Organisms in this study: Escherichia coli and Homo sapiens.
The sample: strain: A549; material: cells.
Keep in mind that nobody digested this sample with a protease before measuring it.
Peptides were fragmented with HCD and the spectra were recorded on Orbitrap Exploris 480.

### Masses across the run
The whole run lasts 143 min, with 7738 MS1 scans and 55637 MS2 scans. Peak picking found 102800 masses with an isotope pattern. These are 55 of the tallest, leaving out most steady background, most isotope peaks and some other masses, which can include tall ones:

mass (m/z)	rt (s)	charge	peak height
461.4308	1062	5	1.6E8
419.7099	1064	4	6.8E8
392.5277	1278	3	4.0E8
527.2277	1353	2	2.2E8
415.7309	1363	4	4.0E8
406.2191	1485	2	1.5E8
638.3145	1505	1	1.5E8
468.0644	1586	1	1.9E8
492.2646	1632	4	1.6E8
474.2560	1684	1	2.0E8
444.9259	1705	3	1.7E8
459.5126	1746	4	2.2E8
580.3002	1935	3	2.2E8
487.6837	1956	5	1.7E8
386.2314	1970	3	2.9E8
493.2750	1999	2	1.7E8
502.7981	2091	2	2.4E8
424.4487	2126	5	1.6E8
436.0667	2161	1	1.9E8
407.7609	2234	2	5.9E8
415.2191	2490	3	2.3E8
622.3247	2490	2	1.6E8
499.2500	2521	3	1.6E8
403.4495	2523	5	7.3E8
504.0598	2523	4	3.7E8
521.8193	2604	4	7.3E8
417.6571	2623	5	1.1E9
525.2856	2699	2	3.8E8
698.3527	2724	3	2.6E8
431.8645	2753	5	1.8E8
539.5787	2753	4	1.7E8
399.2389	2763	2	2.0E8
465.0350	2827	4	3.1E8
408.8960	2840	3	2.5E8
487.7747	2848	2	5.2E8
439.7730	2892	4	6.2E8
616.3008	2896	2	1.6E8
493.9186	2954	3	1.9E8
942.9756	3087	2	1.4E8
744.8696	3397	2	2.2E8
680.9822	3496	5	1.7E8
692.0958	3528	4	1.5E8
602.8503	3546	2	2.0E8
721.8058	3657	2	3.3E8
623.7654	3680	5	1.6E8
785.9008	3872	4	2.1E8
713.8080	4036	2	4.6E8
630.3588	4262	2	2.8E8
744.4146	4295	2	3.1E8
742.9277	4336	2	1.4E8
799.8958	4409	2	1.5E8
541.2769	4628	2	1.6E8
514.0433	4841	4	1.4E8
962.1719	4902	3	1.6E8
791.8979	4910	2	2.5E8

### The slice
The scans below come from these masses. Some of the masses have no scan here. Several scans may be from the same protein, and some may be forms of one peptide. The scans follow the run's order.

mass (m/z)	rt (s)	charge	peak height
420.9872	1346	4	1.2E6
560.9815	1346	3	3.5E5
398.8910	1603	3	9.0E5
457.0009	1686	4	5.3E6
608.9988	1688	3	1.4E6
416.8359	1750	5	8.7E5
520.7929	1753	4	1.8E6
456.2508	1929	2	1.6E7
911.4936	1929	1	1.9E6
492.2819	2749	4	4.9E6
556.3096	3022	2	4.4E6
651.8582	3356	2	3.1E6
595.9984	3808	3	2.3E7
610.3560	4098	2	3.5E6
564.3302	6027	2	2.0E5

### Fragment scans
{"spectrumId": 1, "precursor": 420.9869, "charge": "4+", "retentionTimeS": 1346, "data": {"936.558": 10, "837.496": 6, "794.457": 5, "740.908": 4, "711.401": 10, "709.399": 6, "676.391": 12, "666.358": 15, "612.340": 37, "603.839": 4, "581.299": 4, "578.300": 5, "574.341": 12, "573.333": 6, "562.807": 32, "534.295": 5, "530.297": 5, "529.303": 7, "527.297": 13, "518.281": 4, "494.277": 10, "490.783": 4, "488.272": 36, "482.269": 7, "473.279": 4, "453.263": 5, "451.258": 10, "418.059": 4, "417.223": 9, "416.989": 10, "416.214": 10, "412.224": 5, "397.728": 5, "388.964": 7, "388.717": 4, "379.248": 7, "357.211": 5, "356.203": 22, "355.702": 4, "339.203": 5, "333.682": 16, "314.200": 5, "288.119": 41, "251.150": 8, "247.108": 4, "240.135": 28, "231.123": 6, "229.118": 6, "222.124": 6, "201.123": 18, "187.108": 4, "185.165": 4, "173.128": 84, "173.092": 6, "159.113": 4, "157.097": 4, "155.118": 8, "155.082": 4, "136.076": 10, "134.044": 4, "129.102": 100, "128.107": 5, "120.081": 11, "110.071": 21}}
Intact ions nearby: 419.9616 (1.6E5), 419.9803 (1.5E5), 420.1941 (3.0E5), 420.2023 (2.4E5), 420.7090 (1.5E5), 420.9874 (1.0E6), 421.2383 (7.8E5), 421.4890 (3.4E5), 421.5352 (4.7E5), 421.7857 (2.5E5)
Assignments: y1 at 134.044, y3 at 288.119, y4 at 416.214, y5 at 529.303, y6 at 666.358, y6^2 at 333.682, y7 at 794.457, y7^2 at 397.728, y9^2 at 490.783, y10^2 at 534.295, y11^2 at 562.807, y12^2 at 612.340, y13^2 at 676.391, y13^3 at 451.258, y14^2 at 740.908, y14^3 at 494.277, y15^3 at 527.297, b2 at 201.123, b10^3 at 339.203, y9-17^2 at 482.269, a2 at 173.128, internal-VG-28 at 129.102, internal-PG at 155.082, internal-VG at 157.097, internal-SV-28 at 159.113, internal-SV at 187.108, internal-VE at 229.118, internal-HL at 251.150, internal-VEK at 357.211, internal-KHL at 379.248, imm(H) at 110.071
Leading candidate: TVEKVGSSVKHLKPGD 0.99
Protein: Sorbitol dehydrogenase (SORD, Q00796)

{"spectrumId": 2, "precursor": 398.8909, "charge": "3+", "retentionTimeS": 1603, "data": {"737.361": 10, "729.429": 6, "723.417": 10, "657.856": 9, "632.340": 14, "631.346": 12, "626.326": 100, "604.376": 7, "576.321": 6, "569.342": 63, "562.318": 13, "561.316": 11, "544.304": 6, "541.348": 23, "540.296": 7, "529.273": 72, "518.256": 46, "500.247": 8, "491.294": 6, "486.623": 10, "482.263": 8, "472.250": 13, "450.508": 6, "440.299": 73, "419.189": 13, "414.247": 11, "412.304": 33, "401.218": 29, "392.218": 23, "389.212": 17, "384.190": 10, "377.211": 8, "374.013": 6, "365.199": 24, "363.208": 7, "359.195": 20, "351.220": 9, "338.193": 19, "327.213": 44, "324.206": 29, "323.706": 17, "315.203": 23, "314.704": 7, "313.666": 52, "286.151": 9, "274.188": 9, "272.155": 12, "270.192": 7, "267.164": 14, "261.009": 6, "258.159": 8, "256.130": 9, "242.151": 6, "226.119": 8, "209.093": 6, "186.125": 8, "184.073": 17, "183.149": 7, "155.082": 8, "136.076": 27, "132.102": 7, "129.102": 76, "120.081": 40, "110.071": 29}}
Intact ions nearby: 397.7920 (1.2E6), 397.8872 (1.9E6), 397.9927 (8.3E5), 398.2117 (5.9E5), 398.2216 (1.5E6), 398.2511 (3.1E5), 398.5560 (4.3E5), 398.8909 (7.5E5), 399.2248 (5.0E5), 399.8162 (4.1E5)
Assignments: y3 at 401.218, y4 at 472.250, y5 at 529.273, y6 at 626.326, y6^2 at 313.666, b3 at 327.213, b4 at 440.299, b5 at 569.342, b7 at 723.417, y2-18 at 286.151, y3-17 at 384.190, y7-18 at 737.361, b2-17^2 at 120.081, a4 at 412.304, a5 at 541.348, internal-PG at 155.082, internal-PGA at 226.119
Leading candidate: RVAIEPGAPRE 0.98
Protein: Sorbitol dehydrogenase (SORD, Q00796)

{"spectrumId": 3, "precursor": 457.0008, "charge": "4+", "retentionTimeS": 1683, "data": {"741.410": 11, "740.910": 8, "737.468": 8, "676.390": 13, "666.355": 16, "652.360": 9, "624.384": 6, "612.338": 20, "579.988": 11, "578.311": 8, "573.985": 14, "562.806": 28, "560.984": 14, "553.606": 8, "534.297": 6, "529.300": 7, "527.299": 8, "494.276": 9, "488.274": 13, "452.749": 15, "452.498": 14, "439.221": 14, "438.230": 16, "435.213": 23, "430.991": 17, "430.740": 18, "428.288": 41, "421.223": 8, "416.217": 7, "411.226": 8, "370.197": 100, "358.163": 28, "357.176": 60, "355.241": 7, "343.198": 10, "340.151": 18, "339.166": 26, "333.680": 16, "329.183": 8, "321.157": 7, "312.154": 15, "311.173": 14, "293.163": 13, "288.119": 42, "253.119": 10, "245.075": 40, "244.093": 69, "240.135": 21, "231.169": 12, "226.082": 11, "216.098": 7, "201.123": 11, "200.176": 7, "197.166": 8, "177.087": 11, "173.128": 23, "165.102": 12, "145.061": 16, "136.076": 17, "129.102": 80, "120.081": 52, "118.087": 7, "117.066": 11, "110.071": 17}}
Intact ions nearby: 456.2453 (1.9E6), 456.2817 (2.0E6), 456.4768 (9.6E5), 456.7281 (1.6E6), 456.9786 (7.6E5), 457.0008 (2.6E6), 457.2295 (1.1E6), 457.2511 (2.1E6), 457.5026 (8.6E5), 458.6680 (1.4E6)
Against scan 1, this peptide measures about 144.06 Da heavier. Recurring here: that scan's y6^2, y10^2, y11^2, y12^2, y13^2, y14^2, y14^3 and y15^3.
Assignments: y3 at 288.119, y4 at 416.217, y5 at 529.300, y6 at 666.355, y6^2 at 333.680, y10^2 at 534.297, y11^2 at 562.806, y12^2 at 612.338, y13^2 at 676.390, y14^2 at 740.910, y14^3 at 494.276, y15^3 at 527.299, y16^3 at 560.984, y17^3 at 579.988, b2 at 145.061, a2 at 117.066, p-18^4 at 452.498, p-17^4 at 452.749, imm(H) at 110.071, y14^2 M+1 at 741.410
Leading candidate: SGTVEKVGSSVKHLKPGD 0.99
Protein: Sorbitol dehydrogenase (SORD, Q00796)

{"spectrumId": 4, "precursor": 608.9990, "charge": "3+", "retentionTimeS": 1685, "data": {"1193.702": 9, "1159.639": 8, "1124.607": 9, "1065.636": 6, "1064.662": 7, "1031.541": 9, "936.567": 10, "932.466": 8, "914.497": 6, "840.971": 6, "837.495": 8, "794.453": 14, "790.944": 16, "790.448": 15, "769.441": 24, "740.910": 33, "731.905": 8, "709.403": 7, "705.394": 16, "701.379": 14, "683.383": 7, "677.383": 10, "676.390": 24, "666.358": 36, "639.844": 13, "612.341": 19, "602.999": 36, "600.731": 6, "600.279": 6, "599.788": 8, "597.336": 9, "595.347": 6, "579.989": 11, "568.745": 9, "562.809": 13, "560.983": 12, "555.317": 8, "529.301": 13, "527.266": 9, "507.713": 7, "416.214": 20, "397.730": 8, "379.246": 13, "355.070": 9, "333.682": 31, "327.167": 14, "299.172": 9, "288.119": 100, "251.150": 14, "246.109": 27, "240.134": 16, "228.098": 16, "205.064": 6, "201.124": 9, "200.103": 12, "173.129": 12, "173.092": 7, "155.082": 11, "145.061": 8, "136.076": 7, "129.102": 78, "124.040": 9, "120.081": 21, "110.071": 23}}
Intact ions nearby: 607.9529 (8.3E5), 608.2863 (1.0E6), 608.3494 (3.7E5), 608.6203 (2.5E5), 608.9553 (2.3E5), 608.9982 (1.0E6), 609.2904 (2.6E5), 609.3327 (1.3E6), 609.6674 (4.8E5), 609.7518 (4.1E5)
Same neutral mass as scan 3, at another charge and at about the same time. The peaks in common include that scan's y6, y6^2, y11^2, y12^2, y13^2, y14^2, y16^3 and y17^3.
Assignments: y3 at 288.119, y4 at 416.214, y5 at 529.301, y6 at 666.358, y6^2 at 333.682, y7 at 794.453, y7^2 at 397.730, y11 at 1124.607, y11^2 at 562.809, y12^2 at 612.341, y13^2 at 676.390, y14^2 at 740.910, y15^2 at 790.448, y16^2 at 840.971, y16^3 at 560.983, y17^3 at 579.989, b2 at 145.061, b3 at 246.109, b7 at 701.379, b10 at 932.466, b11 at 1031.541, b12 at 1159.639, b14^2 at 705.394, b15^2 at 769.441, y14-18^2 at 731.905, b3-18 at 228.098, b4-18 at 327.167, b13-18^2 at 639.844, p-18^3 at 602.999, internal-PG at 155.082, internal-TV-28 at 173.129, internal-TV at 201.124, internal-HL at 251.150, internal-KHL at 379.246, imm(H) at 110.071, y15^2 M+1 at 790.944
Leading candidate: SGTVEKVGSSVKHLKPGD 0.99
Protein: Sorbitol dehydrogenase (SORD, Q00796)

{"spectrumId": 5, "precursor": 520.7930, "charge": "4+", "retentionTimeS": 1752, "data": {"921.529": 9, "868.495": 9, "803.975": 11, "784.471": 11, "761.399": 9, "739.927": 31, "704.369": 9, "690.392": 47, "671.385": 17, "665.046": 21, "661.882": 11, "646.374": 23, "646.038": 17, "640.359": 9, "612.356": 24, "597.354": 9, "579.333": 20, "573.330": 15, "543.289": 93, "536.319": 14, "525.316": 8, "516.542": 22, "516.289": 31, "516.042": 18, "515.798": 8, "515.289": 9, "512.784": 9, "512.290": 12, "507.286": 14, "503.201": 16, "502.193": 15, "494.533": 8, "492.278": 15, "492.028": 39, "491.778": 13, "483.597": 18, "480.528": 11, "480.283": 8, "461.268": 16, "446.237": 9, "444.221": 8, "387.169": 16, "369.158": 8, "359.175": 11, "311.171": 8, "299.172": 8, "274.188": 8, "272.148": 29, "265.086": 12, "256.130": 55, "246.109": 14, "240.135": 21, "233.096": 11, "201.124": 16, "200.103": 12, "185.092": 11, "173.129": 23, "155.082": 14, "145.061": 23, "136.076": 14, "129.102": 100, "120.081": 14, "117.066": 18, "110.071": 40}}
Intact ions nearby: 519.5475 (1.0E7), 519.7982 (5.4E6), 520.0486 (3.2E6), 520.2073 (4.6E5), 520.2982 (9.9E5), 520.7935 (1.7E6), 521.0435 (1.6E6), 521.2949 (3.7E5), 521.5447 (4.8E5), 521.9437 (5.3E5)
Compared with scan 4, this peptide measures about 255.17 Da heavier. Recurring here: scan 4's b2 and b3. Moved by the same mass, divided by the ion's charge: scan 4's y3 to 543.289 (y5 here), y4 to 671.385 (y6 here), y5 to 784.471 (y7 here), y6 to 921.529 (y8 here), y6^2 to 461.268 (y8^2 here).
Assignments: y2 at 274.188, y4 at 446.237, y5 at 543.289, y5^2 at 272.148, y6 at 671.385, y7 at 784.471, y8 at 921.529, y8^2 at 461.268, y9^2 at 525.316, y12^2 at 661.882, y13^2 at 690.392, y14^2 at 739.927, y15^2 at 803.975, y15^3 at 536.319, y16^2 at 868.495, y16^3 at 579.333, y17^3 at 612.356, y18^3 at 646.038, y19^3 at 665.046, b2 at 145.061, b3 at 246.109, a2 at 117.066, p-18^4 at 516.289, p-17^4 at 516.542, internal-PG at 155.082, internal-TV-28 at 173.129, internal-TV at 201.124, imm(H) at 110.071, y18^3 M+1 at 646.374
Leading candidate: SGTVEKVGSSVKHLKPGDRV 0.99
Protein: Sorbitol dehydrogenase (SORD, Q00796)

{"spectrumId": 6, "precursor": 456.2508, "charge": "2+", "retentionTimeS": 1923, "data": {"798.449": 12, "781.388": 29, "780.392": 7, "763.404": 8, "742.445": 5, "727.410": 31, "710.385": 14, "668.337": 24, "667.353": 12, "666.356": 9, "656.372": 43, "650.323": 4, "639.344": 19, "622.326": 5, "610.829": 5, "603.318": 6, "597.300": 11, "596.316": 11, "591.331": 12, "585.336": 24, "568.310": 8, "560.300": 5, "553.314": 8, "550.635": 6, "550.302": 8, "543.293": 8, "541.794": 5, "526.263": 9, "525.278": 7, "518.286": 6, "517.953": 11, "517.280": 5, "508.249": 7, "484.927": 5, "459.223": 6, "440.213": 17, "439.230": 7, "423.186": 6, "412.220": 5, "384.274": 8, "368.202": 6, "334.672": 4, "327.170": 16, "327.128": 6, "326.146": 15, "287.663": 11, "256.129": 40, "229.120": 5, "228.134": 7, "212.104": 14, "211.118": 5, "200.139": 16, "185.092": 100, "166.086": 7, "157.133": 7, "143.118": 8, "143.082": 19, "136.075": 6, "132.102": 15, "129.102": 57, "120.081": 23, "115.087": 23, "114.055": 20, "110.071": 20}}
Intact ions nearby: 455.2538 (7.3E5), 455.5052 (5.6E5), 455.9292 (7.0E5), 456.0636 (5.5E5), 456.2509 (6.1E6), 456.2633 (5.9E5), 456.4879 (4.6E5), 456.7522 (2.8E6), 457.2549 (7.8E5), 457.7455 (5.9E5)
Assignments: y1 at 132.102, y5 at 585.336, y6 at 656.372, y7 at 727.410, y8 at 798.449, b1 at 114.055, b2 at 185.092, b3 at 256.129, b4 at 327.170, b5^2 at 228.134, b7 at 666.356, b8 at 780.392, y2-17 at 229.120, y4-18 at 439.230, y4-17 at 440.213, y5-17 at 568.310, y6-17 at 639.344, y7-17 at 710.385, internal-AA-28 at 115.087, internal-AA at 143.082, internal-AK at 200.139, internal-PN at 212.104, internal-PNN at 326.146
Leading candidate: (+42.01)-AAAAKPNNL 0.99
Protein: Sorbitol dehydrogenase (SORD, Q00796)

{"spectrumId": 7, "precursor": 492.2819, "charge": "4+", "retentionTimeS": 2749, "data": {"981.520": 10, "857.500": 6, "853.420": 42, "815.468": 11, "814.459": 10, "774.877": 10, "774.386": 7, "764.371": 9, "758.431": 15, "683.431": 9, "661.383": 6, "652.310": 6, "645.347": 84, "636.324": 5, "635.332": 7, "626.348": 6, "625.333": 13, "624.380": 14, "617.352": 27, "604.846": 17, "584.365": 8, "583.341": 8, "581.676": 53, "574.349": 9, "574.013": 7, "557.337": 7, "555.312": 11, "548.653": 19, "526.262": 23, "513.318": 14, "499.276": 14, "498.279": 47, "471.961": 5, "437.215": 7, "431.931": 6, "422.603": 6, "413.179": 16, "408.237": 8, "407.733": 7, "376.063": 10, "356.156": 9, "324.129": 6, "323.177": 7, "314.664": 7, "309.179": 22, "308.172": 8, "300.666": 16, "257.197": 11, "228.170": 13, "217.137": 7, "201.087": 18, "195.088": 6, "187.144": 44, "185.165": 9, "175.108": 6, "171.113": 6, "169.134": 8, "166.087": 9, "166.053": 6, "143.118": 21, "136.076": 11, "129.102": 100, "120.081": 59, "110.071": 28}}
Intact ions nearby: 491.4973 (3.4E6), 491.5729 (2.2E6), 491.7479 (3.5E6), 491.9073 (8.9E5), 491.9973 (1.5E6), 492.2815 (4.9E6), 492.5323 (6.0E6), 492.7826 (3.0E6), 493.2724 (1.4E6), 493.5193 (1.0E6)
Assignments: y3 at 356.156, y4 at 413.179, y5 at 526.262, y6 at 625.333, y8 at 853.420, y9 at 981.520, y10^2 at 555.312, y11^2 at 604.846, y12^2 at 661.383, b5 at 498.279, b6 at 645.347, b6^2 at 323.177, b7 at 758.431, b8 at 857.500, b16^3 at 583.341, y2-18 at 201.087, b6-17^2 at 314.664, a6 at 617.352, internal-IG-28 at 143.118, internal-IG at 171.113, internal-GH at 195.088, internal-VK at 228.170, internal-KK at 257.197, internal-LGH at 308.172, internal-GHE at 324.129, internal-LGHE at 437.215, internal-PMVLGH at 635.332, imm(H) at 110.071, imm(F) at 120.081
Leading candidate: GRIGNFIVKKPMVLGHEA 0.99
Protein: Sorbitol dehydrogenase (SORD, Q00796)

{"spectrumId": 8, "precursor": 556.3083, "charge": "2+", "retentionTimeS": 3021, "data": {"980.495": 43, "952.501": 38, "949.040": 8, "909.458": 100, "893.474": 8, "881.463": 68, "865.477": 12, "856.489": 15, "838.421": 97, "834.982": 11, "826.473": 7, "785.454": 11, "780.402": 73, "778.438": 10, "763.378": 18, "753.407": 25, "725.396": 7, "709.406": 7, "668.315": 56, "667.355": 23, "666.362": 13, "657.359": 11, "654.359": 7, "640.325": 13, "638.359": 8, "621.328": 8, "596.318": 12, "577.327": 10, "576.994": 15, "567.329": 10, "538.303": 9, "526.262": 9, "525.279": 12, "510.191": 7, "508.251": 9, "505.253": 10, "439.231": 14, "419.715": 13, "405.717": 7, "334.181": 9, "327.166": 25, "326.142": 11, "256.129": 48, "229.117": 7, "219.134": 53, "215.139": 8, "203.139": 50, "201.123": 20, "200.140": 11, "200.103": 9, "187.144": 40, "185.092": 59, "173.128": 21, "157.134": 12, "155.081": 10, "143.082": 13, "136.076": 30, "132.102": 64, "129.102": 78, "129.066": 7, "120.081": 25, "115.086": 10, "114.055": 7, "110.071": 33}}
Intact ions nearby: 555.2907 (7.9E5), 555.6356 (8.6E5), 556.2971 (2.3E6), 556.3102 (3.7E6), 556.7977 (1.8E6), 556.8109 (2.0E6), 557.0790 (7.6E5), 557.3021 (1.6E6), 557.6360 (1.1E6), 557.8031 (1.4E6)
Compared with scan 6, the neutral mass is about 200.12 Da heavier. Shared peaks include that scan's b1, b2, b3, b4, b7, b8 and y1. Shifted by that mass: scan 6's y5 to 785.454 (y7 here), y6 to 856.489 (y8 here).
Assignments: y1 at 132.102, y2 at 219.134, y6 at 657.359, y7 at 785.454, y8 at 856.489, b1 at 114.055, b2 at 185.092, b3 at 256.129, b4 at 327.166, b7 at 666.362, b8 at 780.402, y2-18 at 201.123, y6-17 at 640.325, b8-17 at 763.378, a7 at 638.359, internal-PNNL at 439.231, internal-PNNLS at 526.262
Leading candidate: (+42.01)-AAAAKPNNLSL 0.99
Protein: Sorbitol dehydrogenase (SORD, Q00796)

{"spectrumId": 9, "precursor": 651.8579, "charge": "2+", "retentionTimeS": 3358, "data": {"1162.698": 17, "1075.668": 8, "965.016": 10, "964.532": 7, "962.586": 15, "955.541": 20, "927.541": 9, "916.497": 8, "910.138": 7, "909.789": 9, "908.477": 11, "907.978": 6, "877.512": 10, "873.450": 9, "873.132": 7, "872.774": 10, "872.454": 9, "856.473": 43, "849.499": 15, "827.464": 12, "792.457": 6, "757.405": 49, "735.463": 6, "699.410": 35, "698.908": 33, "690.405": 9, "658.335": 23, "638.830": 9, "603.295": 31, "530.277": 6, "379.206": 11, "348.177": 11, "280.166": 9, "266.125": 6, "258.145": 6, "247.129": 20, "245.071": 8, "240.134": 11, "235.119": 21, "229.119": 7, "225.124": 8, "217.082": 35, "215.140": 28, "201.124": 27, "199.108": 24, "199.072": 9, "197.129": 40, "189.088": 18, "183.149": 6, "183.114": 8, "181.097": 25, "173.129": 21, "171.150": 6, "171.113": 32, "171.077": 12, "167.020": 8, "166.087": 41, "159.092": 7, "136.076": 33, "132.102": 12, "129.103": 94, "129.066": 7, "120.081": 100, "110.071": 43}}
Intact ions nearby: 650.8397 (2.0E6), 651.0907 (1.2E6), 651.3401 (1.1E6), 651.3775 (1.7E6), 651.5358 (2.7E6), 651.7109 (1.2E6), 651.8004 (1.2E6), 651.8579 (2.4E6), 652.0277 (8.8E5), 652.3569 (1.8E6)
Assignments: y1 at 132.102, y2 at 247.129, y3 at 348.177, b6 at 530.277, b7 at 658.335, b8 at 757.405, b8^2 at 379.206, b9 at 856.473, b10 at 955.541, y2-18 at 229.119, b2-17 at 183.114, a10 at 927.541
Leading candidate: KAMGAAQVVVTDL 0.99
Protein: Sorbitol dehydrogenase (SORD, Q00796)
Likely interfering peptide: PTVASVPHSIINGYKRVL [z=3] - b2 at 199.108, y7 at 849.499, y8 at 962.586, y9 at 1075.668, y10 at 1162.698

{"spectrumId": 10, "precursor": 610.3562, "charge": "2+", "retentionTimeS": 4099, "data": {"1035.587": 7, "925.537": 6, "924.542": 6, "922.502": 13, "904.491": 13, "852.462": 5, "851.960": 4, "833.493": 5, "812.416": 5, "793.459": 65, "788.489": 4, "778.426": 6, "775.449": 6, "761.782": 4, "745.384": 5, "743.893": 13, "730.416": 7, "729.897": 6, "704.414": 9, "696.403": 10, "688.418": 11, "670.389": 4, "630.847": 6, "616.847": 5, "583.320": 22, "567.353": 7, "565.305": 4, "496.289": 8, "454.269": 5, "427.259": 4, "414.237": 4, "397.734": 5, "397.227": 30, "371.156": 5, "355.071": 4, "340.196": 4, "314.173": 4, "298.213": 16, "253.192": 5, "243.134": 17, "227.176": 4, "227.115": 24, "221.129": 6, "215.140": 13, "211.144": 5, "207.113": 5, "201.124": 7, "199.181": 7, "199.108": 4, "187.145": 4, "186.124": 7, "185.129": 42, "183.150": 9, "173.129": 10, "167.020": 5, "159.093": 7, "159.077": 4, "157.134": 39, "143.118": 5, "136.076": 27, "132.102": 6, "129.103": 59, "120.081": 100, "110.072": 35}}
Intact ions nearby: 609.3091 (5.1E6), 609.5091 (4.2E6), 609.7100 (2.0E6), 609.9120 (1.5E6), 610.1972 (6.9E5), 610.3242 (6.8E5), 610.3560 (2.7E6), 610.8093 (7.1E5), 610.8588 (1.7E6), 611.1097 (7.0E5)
Assignments: y2 at 227.115, y3 at 340.196, y5 at 496.289, y6 at 583.320, y7 at 696.403, y8 at 793.459, y9 at 922.502, y10 at 1035.587, b2 at 185.129, b3 at 298.213, b4 at 427.259, y6-18 at 565.305, y8-18 at 775.449, y9-18 at 904.491, a2 at 157.134, internal-LS-28 at 173.129, internal-PL-28 at 183.150, internal-LI-28 at 199.181, internal-LS at 201.124, internal-PL at 211.144, internal-IE-28 at 215.140, internal-LI at 227.176, internal-IE at 243.134, internal-PLSVG at 454.269, internal-PLSVGI at 567.353, imm(H) at 110.072
Leading candidate: ALIEPLSVGIHA 0.99
Protein: Sorbitol dehydrogenase (SORD, Q00796)

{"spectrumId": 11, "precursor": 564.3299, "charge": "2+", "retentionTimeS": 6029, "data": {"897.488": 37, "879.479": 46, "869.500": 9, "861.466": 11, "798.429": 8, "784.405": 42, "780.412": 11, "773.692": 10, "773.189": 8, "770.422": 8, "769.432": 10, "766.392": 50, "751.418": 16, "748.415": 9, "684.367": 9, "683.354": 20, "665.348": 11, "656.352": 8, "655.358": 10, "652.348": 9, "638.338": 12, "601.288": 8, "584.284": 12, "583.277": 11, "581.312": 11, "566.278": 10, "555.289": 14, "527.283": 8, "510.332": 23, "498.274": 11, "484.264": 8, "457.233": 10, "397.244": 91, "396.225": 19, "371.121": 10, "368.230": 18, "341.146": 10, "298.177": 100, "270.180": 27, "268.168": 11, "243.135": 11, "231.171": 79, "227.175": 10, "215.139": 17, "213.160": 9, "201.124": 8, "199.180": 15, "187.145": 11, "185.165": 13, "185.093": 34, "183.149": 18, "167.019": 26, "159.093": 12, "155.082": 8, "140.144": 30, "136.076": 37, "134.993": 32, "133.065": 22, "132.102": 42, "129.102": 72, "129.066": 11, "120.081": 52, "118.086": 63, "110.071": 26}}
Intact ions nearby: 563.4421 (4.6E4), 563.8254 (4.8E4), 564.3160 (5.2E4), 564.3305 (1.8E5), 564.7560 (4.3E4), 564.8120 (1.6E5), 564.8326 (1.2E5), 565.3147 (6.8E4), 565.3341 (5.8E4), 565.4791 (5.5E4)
Assignments: y1 at 118.086, y2 at 231.171, b2 at 129.066, b5 at 396.225, b7 at 584.284, b8 at 683.354, b9 at 784.405, b10 at 897.488, y2-18 at 213.160, b7-18 at 566.278, b8-18 at 665.348, b9-18 at 766.392, b10-18 at 879.479, a5 at 368.230, a8 at 655.358, internal-GPI at 268.168, internal-PIGMV at 498.274
Leading candidate: GAGPIGMVTLLV 0.99
Protein: Sorbitol dehydrogenase (SORD, Q00796)

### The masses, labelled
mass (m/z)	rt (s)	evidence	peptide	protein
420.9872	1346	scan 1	TVEKVGSSVKHLKPGD	SORD
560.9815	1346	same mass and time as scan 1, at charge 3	TVEKVGSSVKHLKPGD	SORD
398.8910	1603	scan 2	RVAIEPGAPRE	SORD
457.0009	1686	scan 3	SGTVEKVGSSVKHLKPGD	SORD
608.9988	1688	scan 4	SGTVEKVGSSVKHLKPGD	SORD
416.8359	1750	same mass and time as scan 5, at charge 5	SGTVEKVGSSVKHLKPGDRV	SORD
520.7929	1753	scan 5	SGTVEKVGSSVKHLKPGDRV	SORD
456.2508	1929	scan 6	(+42.01)-AAAAKPNNL	SORD
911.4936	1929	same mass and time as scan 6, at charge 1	(+42.01)-AAAAKPNNL	SORD
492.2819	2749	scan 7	GRIGNFIVKKPMVLGHEA	SORD
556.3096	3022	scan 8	(+42.01)-AAAAKPNNLSL	SORD
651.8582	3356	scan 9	KAMGAAQVVVTDL	SORD
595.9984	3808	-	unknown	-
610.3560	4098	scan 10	ALIEPLSVGIHA	SORD
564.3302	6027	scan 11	GAGPIGMVTLLV	SORD

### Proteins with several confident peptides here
- Scans 1, 2, 3, 4, 5, 6, 7, 8, 9, 10 and 11: 10 peptides of Sorbitol dehydrogenase (SORD, Q00796). These scans cover residues 2-12, 55-101, 153-164, 180-191 and 193-205 of its 357 residues.